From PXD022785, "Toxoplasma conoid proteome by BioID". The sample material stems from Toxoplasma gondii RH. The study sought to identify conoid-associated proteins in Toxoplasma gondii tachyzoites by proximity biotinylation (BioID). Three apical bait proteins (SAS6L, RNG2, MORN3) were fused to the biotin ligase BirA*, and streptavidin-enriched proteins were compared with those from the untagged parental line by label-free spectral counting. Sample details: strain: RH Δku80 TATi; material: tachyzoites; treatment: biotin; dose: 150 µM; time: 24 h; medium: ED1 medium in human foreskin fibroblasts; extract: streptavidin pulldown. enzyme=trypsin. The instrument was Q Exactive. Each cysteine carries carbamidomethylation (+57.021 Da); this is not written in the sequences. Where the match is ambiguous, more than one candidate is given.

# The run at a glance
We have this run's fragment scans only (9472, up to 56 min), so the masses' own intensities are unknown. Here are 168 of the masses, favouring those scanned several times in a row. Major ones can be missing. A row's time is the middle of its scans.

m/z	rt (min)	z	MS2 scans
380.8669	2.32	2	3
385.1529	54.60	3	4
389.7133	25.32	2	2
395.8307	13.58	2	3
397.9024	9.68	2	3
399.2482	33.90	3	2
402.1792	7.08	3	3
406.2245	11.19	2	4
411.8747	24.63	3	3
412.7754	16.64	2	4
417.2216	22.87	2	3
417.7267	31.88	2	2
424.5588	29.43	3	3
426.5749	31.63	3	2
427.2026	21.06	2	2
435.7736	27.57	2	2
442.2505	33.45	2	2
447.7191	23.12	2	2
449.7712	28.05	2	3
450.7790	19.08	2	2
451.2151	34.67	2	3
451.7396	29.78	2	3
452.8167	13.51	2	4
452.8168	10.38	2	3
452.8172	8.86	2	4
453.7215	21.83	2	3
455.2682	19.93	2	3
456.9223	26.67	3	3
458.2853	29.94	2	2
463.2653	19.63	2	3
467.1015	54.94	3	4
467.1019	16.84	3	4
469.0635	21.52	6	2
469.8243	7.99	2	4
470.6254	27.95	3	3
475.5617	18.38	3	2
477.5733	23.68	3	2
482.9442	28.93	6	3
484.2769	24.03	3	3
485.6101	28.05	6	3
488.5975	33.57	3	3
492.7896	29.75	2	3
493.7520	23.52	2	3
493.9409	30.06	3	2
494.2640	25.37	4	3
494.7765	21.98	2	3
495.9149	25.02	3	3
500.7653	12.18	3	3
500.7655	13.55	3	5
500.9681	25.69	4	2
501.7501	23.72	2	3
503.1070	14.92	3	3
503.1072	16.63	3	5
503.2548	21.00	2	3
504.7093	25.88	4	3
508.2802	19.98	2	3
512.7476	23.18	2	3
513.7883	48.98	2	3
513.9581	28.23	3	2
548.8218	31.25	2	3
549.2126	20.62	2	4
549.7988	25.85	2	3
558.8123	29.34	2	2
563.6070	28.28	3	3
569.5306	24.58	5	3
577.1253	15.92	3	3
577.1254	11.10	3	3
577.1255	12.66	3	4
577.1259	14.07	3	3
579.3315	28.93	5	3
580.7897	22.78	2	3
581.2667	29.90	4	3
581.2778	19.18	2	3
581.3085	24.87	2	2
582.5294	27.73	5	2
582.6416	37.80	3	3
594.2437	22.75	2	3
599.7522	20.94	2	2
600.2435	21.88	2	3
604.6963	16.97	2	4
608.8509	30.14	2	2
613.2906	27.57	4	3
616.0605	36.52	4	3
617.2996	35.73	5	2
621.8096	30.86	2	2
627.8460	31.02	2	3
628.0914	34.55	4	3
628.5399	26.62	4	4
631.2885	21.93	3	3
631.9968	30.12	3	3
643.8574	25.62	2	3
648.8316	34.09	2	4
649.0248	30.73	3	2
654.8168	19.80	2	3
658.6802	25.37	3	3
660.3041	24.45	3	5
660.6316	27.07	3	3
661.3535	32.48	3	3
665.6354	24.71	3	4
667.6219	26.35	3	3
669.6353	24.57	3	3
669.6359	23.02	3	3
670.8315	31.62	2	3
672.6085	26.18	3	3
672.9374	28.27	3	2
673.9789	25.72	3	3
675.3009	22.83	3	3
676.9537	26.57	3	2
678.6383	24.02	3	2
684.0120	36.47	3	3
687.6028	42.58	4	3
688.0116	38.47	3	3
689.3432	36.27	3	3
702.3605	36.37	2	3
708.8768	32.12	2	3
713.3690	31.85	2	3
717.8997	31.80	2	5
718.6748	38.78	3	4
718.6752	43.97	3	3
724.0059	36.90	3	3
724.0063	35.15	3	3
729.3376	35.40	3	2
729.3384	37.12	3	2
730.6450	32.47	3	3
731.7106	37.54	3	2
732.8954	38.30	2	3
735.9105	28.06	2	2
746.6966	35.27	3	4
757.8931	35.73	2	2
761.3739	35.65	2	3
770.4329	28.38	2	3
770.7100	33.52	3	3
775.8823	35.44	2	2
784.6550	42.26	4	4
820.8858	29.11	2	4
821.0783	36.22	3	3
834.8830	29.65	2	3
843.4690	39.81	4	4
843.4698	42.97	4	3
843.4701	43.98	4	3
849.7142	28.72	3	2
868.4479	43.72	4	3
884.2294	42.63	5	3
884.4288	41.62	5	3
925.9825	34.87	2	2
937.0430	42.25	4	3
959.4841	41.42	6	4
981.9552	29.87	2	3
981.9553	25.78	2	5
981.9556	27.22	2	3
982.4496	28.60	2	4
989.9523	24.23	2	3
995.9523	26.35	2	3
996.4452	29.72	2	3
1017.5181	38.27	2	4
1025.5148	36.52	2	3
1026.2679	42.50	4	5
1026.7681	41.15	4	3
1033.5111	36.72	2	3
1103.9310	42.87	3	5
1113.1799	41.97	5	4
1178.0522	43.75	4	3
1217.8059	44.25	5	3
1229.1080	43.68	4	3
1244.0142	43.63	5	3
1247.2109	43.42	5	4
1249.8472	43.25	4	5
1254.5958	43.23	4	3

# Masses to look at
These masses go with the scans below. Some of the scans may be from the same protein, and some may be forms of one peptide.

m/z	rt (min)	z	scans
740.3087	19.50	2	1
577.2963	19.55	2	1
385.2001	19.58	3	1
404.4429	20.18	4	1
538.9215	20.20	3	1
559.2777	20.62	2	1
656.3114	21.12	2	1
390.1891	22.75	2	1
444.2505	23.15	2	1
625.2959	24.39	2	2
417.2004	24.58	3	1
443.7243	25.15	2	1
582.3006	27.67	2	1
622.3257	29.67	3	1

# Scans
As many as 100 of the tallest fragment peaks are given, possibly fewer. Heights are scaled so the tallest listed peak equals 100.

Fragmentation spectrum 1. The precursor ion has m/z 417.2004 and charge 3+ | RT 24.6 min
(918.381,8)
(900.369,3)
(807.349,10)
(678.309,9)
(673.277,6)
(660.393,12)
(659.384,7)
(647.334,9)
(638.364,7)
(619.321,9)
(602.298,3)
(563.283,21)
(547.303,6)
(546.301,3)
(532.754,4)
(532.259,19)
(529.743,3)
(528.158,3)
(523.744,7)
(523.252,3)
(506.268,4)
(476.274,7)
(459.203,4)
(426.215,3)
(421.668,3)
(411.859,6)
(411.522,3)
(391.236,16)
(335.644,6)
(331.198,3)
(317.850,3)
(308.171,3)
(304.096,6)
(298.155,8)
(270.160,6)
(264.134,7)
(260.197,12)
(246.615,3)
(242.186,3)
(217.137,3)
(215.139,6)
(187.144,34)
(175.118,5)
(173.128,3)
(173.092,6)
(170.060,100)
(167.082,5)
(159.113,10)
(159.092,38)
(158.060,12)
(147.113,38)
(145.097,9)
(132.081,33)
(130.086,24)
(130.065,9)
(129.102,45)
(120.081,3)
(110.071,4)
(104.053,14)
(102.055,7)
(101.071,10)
Labelled peaks: 147.113 = y1, 260.197 = y2, 391.236 = y3, 506.268 = y4, 563.283 = y5, 678.309 = y6, 807.349 = y7, 532.259 = y9++, 129.102 = y1-H2O, 130.086 = y1-NH3, 242.186 = y2-H2O, 918.381 = y8-NH3, 459.203 = y8-H2O++, 523.252 = y9-H2O++, 523.744 = y9-NH3++, 298.155 = b2-NH3, 426.215 = b3-NH3, 335.644 = b5-NH3++, 421.668 = b7-NH3++, 411.522 = precursor-NH3+++, 304.096 = internal GDM, 101.071 = immonium Q, 102.055 = immonium E, 104.053 = immonium M, 159.092 = immonium W
Possible peptides: {"WKQEDGDMLK": 0.99}
From: Myosin-A (O00934)

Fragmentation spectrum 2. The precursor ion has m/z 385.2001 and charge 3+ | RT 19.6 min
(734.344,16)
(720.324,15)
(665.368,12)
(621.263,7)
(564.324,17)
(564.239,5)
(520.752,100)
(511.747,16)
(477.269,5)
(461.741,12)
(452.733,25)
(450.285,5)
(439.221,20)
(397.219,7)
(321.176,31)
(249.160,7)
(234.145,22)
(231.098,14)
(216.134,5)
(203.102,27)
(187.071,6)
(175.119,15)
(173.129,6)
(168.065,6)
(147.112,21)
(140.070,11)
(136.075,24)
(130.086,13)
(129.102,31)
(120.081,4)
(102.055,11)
Labelled peaks: 147.112 = y1, 234.145 = y2, 321.176 = y3, 477.269 = y5, 439.221 = y8++, 520.752 = y9++, 734.344 = b6, 129.102 = y1-H2O, 130.086 = y1-NH3, 216.134 = y2-H2O, 511.747 = y9-H2O++, 249.160 = a2, 187.071 = internal EG, 564.239 = internal YRDE, 102.055 = immonium E, 136.075 = immonium Y
Possible peptides: {"LYRDEGVSSK": 0.99}
From: Myosin-A (O00934)

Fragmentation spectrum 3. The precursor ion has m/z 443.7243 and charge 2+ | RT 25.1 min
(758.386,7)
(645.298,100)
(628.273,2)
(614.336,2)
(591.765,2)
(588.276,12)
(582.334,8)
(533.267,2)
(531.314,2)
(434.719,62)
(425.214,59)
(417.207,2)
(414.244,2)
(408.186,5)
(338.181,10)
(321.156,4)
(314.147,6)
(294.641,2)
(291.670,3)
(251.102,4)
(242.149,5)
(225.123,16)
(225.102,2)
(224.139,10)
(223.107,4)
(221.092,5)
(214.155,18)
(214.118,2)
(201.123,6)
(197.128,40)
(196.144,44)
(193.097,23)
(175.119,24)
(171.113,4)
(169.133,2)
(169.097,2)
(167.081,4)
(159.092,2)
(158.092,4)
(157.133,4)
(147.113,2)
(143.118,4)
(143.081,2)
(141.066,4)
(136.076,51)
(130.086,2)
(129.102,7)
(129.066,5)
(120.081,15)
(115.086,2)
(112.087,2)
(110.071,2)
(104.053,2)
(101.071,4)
Labelled peaks: 175.119 = y1, 338.181 = y2, 425.214 = y3, 588.276 = y4, 294.641 = y4++, 645.298 = y5, 758.386 = y6, 242.149 = b2, 158.092 = y1-NH3, 321.156 = y2-NH3, 408.186 = y3-NH3, 628.273 = y5-NH3, 314.147 = y5-H2O++, 224.139 = b2-H2O, 225.123 = b2-NH3, 101.071 = a1, 214.155 = a2, 434.719 = precursor-H2O++, 143.118 = internal LG-CO, 171.113 = internal LG, 193.097 = internal GY-CO, 221.092 = internal GY, 223.107 = internal YS-CO, 251.102 = internal YS, 112.087 = immonium R-NH3, 136.076 = immonium Y
Possible peptides: {"QLGYSYR": 0.99}
From: Myosin-A (O00934)

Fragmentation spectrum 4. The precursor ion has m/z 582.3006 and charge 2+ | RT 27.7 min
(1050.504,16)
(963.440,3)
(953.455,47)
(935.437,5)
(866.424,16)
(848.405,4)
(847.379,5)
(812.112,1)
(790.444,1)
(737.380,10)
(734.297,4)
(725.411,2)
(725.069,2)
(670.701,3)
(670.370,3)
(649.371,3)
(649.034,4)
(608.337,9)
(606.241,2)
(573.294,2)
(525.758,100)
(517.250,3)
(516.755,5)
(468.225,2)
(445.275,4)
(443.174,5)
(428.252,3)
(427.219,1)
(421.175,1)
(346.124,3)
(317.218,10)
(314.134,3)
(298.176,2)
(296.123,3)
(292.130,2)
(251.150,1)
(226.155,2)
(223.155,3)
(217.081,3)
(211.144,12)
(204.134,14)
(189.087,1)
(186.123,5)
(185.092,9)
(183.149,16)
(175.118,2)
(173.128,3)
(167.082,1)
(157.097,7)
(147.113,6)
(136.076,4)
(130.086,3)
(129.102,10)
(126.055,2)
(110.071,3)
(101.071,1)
Labelled peaks: 147.113 = y1, 204.134 = y2, 317.218 = y3, 445.275 = y4, 608.337 = y5, 737.380 = y6, 866.424 = y7, 953.455 = y8, 1050.504 = y9, 525.758 = y9++, 211.144 = b2, 298.176 = b3, 427.219 = b4, 847.379 = b7, 129.102 = y1-H2O, 130.086 = y1-NH3, 186.123 = y2-H2O, 428.252 = y4-NH3, 935.437 = y8-H2O, 468.225 = y8-H2O++, 516.755 = y9-H2O++, 517.250 = y9-NH3++, 183.149 = a2, 573.294 = precursor-H2O++, 157.097 = internal PS-CO, 167.082 = internal PS-H2O, 185.092 = internal PS, 189.087 = internal SE-CO, 217.081 = internal SE, 292.130 = internal YQ, 296.123 = internal PSE-H2O, 314.134 = internal PSE, 346.124 = internal SEE, 443.174 = internal PSEE, 606.241 = internal PSEEY, 734.297 = internal PSEEYQ, 101.071 = immonium Q, 136.076 = immonium Y
Possible peptides: {"LPSEEYQLGK": 0.99}
From: Myosin-A (O00934)

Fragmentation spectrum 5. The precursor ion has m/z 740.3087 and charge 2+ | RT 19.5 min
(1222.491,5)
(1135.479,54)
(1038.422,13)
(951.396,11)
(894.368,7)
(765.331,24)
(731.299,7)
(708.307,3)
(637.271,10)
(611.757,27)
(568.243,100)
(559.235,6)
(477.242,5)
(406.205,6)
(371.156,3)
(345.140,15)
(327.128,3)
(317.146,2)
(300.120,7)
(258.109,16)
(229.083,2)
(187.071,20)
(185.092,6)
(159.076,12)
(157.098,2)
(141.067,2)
Labelled peaks: 406.205 = y4, 477.242 = y5, 637.271 = y6, 708.307 = y7, 765.331 = y8, 894.368 = y9, 951.396 = y10, 1038.422 = y11, 1135.479 = y12, 568.243 = y12++, 611.757 = y13++, 187.071 = b2, 258.109 = b3, 345.140 = b4, 559.235 = y12-H2O++, 327.128 = b4-H2O, 159.076 = a2, 317.146 = a4, 731.299 = precursor-H2O++, 157.098 = internal SP-CO, 185.092 = internal SP, 371.156 = internal PSGE
Possible peptides: {"GEASPSGEGACAGSSR": 0.99}
From: Synaptobrevin domain-containing protein (BN1205_003800, A0A0F7V7U0)

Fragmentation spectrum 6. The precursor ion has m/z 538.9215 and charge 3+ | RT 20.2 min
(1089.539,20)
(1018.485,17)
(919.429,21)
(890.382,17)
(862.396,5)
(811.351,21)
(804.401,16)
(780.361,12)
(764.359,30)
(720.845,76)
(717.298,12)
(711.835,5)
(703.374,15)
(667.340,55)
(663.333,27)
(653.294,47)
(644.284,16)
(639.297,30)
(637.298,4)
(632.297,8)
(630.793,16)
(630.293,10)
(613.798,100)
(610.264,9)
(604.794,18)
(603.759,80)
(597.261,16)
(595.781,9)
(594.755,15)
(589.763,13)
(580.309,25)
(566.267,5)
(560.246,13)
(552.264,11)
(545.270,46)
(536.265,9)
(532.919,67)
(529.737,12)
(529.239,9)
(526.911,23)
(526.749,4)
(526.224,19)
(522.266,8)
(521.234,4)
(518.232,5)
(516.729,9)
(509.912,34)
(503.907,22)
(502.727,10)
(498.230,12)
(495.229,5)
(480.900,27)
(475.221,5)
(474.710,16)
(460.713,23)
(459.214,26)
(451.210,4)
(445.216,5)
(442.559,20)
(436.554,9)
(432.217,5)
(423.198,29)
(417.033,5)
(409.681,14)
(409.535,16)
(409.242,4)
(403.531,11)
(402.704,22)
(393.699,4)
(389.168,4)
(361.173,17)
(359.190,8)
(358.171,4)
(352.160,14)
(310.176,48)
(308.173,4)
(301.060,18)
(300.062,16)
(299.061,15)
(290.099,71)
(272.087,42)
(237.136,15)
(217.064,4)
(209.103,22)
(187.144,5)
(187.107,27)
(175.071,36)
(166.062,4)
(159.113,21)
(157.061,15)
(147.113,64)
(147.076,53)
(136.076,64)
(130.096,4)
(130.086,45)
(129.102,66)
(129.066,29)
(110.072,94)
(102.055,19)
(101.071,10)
Labelled peaks: 147.113 = y1, 310.176 = y2, 409.242 = y3, 580.309 = y5, 667.340 = y6, 804.401 = y7, 402.704 = y7++, 919.429 = y8, 1018.485 = y9, 1089.539 = y10, 545.270 = y10++, 613.798 = y11++, 663.333 = y12++, 442.559 = y12+++, 720.845 = y13++, 480.900 = y13+++, 764.359 = y14++, 509.912 = y14+++, 175.071 = b2, 290.099 = b3, 389.168 = b4, 526.224 = b5, 597.261 = b6, 811.351 = b8, 474.710 = b9++, 518.232 = b10++, 603.759 = b12++, 653.294 = b13++, 129.102 = y1-H2O, 130.086 = y1-NH3, 393.699 = y7-H2O++, 451.210 = y8-H2O++, 536.265 = y10-H2O++, 604.794 = y11-H2O++, 711.835 = y13-H2O++, 157.061 = b2-H2O, 272.087 = b3-H2O, 594.755 = b12-H2O++, 644.284 = b13-H2O++, 147.076 = a2, 361.173 = a4, 498.230 = a5, 532.919 = precursor-H2O+++, 209.103 = internal HA, 237.136 = internal VH, 308.173 = internal VHA, 352.160 = internal DVH, 358.171 = internal SGNV, 423.198 = internal DVHA, 110.072 = immonium H, 136.076 = immonium Y
Possible peptides: {"SSDVHAVDHSGNVYK": 0.99}
From: Myosin-A (O00934)

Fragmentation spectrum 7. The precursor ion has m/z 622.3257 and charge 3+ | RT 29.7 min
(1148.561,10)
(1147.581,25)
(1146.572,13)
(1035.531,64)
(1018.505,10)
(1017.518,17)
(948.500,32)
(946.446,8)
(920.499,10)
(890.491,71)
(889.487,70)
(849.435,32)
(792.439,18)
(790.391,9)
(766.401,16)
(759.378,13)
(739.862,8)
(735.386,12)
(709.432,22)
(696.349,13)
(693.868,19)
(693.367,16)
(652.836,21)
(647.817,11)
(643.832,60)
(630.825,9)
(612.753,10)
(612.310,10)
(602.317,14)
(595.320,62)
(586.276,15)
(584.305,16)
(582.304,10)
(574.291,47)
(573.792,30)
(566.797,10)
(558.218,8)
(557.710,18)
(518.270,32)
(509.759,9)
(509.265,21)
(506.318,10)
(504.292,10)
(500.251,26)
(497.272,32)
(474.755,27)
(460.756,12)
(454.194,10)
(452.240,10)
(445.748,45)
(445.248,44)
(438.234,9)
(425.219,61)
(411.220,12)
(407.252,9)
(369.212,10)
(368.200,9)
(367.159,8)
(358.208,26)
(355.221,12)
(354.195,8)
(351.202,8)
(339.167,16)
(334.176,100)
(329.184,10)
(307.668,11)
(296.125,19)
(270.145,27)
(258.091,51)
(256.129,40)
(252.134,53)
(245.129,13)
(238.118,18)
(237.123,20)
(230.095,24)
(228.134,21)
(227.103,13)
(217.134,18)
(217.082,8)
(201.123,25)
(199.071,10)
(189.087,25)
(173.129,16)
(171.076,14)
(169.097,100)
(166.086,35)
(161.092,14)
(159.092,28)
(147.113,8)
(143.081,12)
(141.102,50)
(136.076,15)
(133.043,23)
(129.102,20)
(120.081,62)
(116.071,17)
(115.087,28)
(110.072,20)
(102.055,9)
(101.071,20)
Labelled peaks: 166.086 = y1, 237.123 = y2, 334.176 = y3, 407.252 = b3, 506.318 = b4, 735.386 = b6, 368.200 = b6++, 849.435 = b7, 425.219 = b7++, 948.500 = b8, 474.755 = b8++, 1035.531 = b9, 518.270 = b9++, 566.797 = b10++, 602.317 = b11++, 652.836 = b12++, 766.401 = b14++, 1017.518 = b9-H2O, 1018.505 = b9-NH3, 509.265 = b9-H2O++, 509.759 = b9-NH3++, 643.832 = b12-H2O++, 693.367 = b13-H2O++, 693.868 = b13-NH3++, 238.118 = internal SPA-H2O, 252.134 = internal PAT-H2O, 256.129 = internal SPA, 270.145 = internal PAT, 329.184 = internal TVQ, 369.212 = internal PATV, 497.272 = internal PATVQ, 101.071 = immonium Q, 110.072 = immonium H, 120.081 = immonium F
Possible peptides: {"RHLVDNNVSPATVQPAF": 0.99}
From: Myosin-A (O00934)

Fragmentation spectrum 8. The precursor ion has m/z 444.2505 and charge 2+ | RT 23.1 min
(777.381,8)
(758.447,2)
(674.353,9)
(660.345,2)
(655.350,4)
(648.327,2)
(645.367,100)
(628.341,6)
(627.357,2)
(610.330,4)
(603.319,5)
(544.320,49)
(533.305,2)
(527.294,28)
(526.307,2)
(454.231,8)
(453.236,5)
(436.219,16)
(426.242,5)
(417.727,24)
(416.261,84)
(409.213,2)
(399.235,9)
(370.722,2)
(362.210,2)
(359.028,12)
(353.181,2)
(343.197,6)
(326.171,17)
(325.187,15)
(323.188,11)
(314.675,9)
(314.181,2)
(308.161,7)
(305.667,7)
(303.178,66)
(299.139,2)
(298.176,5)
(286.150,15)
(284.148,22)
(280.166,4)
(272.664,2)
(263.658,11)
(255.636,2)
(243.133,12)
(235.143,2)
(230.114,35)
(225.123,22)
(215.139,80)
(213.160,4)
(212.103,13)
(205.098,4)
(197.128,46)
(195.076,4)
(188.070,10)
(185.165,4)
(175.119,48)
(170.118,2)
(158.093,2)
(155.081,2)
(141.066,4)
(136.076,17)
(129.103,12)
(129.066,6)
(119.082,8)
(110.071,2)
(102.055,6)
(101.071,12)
Labelled peaks: 175.119 = y1, 303.178 = y2, 416.261 = y3, 544.320 = y4, 272.664 = y4++, 645.367 = y5, 323.188 = y5++, 758.447 = y6, 243.133 = b2, 158.093 = y1-NH3, 286.150 = y2-NH3, 399.235 = y3-NH3, 526.307 = y4-H2O, 527.294 = y4-NH3, 627.357 = y5-H2O, 628.341 = y5-NH3, 314.181 = y5-H2O++, 314.675 = y5-NH3++, 370.722 = y6-H2O++, 225.123 = b2-H2O, 326.171 = b3-H2O, 454.231 = b4-H2O, 102.055 = a1, 215.139 = a2, 212.103 = internal TQ-H2O, 230.114 = internal TQ, 325.187 = internal LTQ-H2O, 343.197 = internal LTQ, 101.071 = immonium Q
Possible peptides: {"ELTQIQR": 0.99}
From: Myosin-A (O00934)

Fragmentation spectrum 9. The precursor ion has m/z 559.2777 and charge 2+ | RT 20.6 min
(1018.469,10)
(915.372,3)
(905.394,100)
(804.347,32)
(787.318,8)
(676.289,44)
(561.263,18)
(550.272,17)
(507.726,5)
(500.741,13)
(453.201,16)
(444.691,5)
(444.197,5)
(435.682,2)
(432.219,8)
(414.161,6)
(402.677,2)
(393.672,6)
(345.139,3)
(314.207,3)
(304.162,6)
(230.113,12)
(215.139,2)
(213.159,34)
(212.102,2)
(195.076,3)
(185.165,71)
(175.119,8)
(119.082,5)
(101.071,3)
Labelled peaks: 175.119 = y1, 304.162 = y2, 432.219 = y3, 561.263 = y4, 676.289 = y5, 804.347 = y6, 402.677 = y6++, 905.394 = y7, 453.201 = y7++, 1018.469 = y8, 213.159 = b2, 314.207 = b3, 787.318 = y6-NH3, 393.672 = y6-H2O++, 444.197 = y7-H2O++, 444.691 = y7-NH3++, 500.741 = y8-H2O++, 185.165 = a2, 550.272 = precursor-H2O++, 212.102 = internal TQ-H2O, 215.139 = internal LT, 230.113 = internal TQ, 345.139 = internal TQD, 101.071 = immonium Q
Possible peptides: {"VLTQDEQER": 0.99}
From: Myosin-A (O00934)

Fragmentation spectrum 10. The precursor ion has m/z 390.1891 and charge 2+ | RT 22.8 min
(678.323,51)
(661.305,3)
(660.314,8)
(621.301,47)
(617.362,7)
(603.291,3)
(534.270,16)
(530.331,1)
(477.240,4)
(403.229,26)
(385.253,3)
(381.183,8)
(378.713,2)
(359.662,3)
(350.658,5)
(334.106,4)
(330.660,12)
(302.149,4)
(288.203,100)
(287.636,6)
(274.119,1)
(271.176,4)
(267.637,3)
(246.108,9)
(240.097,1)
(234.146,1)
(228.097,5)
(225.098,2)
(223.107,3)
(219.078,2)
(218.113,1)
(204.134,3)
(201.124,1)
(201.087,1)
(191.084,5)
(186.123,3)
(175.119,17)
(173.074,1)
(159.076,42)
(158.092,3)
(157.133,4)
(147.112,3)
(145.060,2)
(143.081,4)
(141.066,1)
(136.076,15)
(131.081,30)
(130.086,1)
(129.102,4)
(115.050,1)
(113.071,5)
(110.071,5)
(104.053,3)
Labelled peaks: 175.119 = y1, 288.203 = y2, 403.229 = y3, 534.270 = y4, 267.637 = y4++, 621.301 = y5, 678.323 = y6, 159.076 = b2, 246.108 = b3, 158.092 = y1-NH3, 271.176 = y2-NH3, 603.291 = y5-H2O, 302.149 = y5-H2O++, 660.314 = y6-H2O, 330.660 = y6-H2O++, 141.066 = b2-H2O, 228.097 = b3-H2O, 131.081 = a2, 218.113 = a3, 381.183 = precursor-H2O++, 145.060 = internal GS, 191.084 = internal SM-CO, 219.078 = internal SM, 334.106 = internal SMD, 104.053 = immonium M
Possible peptides: {"TGSMDLR": 0.99}
From: Myosin-A (O00934)

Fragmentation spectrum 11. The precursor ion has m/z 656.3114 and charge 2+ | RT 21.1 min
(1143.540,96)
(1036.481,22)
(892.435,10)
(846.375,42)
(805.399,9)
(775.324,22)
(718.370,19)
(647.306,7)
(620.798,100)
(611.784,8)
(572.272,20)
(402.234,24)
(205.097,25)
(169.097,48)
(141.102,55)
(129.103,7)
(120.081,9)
Labelled peaks: 402.234 = y4, 718.370 = y8, 805.399 = y9, 892.435 = y10, 1036.481 = y12, 205.097 = b2, 129.103 = y1-H2O, 647.306 = precursor-H2O++, 120.081 = immonium F
Possible peptides: {"FGAGSSSGSTAPSAK": 0.90}
From: SAC3/GANP domain-containing protein (BN1205_074280, B6KBJ8)

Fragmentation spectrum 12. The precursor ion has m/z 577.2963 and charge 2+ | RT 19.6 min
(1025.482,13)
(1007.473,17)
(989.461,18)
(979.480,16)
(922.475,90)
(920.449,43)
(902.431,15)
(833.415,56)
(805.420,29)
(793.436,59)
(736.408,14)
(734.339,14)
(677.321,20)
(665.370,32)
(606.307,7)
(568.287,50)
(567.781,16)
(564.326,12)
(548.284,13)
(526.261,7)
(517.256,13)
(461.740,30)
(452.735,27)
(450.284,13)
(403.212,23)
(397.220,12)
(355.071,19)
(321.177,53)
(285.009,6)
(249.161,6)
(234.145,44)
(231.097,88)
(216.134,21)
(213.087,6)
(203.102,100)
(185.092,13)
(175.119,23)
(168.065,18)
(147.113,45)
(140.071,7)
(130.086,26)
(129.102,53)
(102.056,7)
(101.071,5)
Same neutral mass as scan 2, at another charge and at about the same time. Recurring here: scan 2's b6, y1, y2 and y3.
Labelled peaks: 147.113 = y1, 234.145 = y2, 321.177 = y3, 606.307 = y6, 548.284 = b4, 677.321 = b5, 734.339 = b6, 833.415 = b7, 920.449 = b8, 1007.473 = b9, 129.102 = y1-H2O, 130.086 = y1-NH3, 216.134 = y2-H2O, 403.212 = y4-NH3, 902.431 = b8-H2O, 989.461 = b9-H2O, 249.161 = a2, 805.420 = a7, 979.480 = a9, 568.287 = precursor-H2O++, 102.056 = immonium E
Possible peptides: {"LYRDEGVSSK": 0.99}
From: Myosin-A (O00934)

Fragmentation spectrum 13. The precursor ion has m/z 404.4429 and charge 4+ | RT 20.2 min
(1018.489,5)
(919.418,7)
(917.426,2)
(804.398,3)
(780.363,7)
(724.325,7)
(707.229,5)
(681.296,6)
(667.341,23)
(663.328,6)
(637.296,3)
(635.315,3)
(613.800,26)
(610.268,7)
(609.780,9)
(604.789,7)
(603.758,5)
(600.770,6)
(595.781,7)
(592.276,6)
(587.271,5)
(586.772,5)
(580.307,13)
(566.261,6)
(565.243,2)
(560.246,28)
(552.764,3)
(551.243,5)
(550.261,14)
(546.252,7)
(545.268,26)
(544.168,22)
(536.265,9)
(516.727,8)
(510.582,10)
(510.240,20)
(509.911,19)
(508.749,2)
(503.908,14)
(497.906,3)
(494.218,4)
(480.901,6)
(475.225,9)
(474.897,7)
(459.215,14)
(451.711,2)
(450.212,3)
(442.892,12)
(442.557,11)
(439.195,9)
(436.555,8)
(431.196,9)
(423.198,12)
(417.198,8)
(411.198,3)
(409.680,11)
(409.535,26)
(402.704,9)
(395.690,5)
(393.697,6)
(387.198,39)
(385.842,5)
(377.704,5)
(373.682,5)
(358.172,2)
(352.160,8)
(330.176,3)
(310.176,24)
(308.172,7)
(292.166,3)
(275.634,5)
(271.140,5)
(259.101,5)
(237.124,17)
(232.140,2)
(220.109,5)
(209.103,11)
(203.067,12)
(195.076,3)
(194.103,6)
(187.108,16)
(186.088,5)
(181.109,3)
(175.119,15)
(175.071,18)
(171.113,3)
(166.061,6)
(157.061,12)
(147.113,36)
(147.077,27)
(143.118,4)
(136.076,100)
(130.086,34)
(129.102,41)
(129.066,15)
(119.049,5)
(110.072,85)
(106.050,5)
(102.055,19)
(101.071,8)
Same neutral mass as scan 6, in a different charge state and at about the same time. The peaks in common include scan 6's y8, y9, y10++, y11++, y12++, y12+++, y13+++ and y14+++.
Labelled peaks: 147.113 = y1, 310.176 = y2, 580.307 = y5, 667.341 = y6, 804.398 = y7, 402.704 = y7++, 919.418 = y8, 1018.489 = y9, 545.268 = y10++, 613.800 = y11++, 409.535 = y11+++, 663.328 = y12++, 442.557 = y12+++, 480.901 = y13+++, 509.911 = y14+++, 175.071 = b2, 603.758 = b12++, 129.102 = y1-H2O, 130.086 = y1-NH3, 292.166 = y2-H2O, 393.697 = y7-H2O++, 536.265 = y10-H2O++, 604.789 = y11-H2O++, 157.061 = b2-H2O, 147.077 = a2, 143.118 = internal AV-CO, 171.113 = internal AV, 181.109 = internal HA-CO, 203.067 = internal SD, 209.103 = internal HA, 259.101 = internal SGN, 271.140 = internal GNV, 308.172 = internal VHA, 352.160 = internal DVH, 358.172 = internal SGNV, 423.198 = internal DVHA, 439.195 = internal SDVH, 110.072 = immonium H, 136.076 = immonium Y, 442.892 = y12+++ 13C
Possible peptides: {"SSDVHAVDHSGNVYK": 0.99}
From: Myosin-A (O00934)

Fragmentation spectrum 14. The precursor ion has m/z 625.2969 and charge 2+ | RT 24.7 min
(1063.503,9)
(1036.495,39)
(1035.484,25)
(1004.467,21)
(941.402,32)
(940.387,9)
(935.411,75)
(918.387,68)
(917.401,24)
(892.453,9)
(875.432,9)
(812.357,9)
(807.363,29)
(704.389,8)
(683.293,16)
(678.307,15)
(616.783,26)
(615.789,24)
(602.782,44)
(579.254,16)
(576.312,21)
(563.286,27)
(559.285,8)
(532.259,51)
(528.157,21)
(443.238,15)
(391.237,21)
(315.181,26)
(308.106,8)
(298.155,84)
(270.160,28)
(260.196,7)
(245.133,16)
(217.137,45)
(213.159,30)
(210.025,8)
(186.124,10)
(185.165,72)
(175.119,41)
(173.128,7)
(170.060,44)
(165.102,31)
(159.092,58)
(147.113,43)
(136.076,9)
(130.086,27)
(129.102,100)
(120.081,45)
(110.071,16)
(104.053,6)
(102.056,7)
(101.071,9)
Same neutral mass as scan 1, in a different charge state and at about the same time. Shared peaks include that scan's y1, y2, y3, y5, y6, y7 and y9++.
Labelled peaks: 147.113 = y1, 260.196 = y2, 391.237 = y3, 563.286 = y5, 678.307 = y6, 807.363 = y7, 935.411 = y8, 1063.503 = y9, 532.259 = y9++, 315.181 = b2, 443.238 = b3, 129.102 = y1-H2O, 130.086 = y1-NH3, 917.401 = y8-H2O, 918.387 = y8-NH3, 298.155 = b2-NH3, 616.783 = precursor-NH3++, 217.137 = internal ML-CO, 245.133 = internal ML, 101.071 = immonium Q, 102.056 = immonium E, 104.053 = immonium M, 159.092 = immonium W
Possible peptides: {"WKQEDGDMLK": 0.99}
From: Myosin-A (O00934)

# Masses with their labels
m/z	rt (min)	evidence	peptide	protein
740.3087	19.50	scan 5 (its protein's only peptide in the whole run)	GEASPSGEGACAGSSR	Synaptobrevin domain-containing protein (A0A0F7V7U0) (rests on one peptide)
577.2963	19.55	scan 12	LYRDEGVSSK	Myosin-A (O00934)
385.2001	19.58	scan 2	LYRDEGVSSK	Myosin-A (O00934)
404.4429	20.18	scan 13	SSDVHAVDHSGNVYK	Myosin-A (O00934)
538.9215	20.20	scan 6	SSDVHAVDHSGNVYK	Myosin-A (O00934)
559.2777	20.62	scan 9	VLTQDEQER	Myosin-A (O00934)
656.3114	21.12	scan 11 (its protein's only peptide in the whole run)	FGAGSSSGSTAPSAK	SAC3/GANP domain-containing protein (B6KBJ8) (rests on one peptide)
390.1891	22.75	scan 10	TGSMDLR	Myosin-A (O00934)
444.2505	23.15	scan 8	ELTQIQR	Myosin-A (O00934)
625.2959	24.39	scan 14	WKQEDGDMLK	Myosin-A (O00934)
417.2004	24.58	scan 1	WKQEDGDMLK	Myosin-A (O00934)
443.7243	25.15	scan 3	QLGYSYR	Myosin-A (O00934)
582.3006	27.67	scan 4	LPSEEYQLGK	Myosin-A (O00934)
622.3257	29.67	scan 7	RHLVDNNVSPATVQPAF	Myosin-A (O00934)

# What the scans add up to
- Scans 1, 2, 3, 4, 6, 7, 8, 9, 10, 12, 13 and 14: 9 peptides of Myosin-A (O00934). These scans cover residues 20-34, 215-221, 279-287, 425-434, 510-519, 702-708, 746-755, 767-773 and 815-831 of its 831 residues.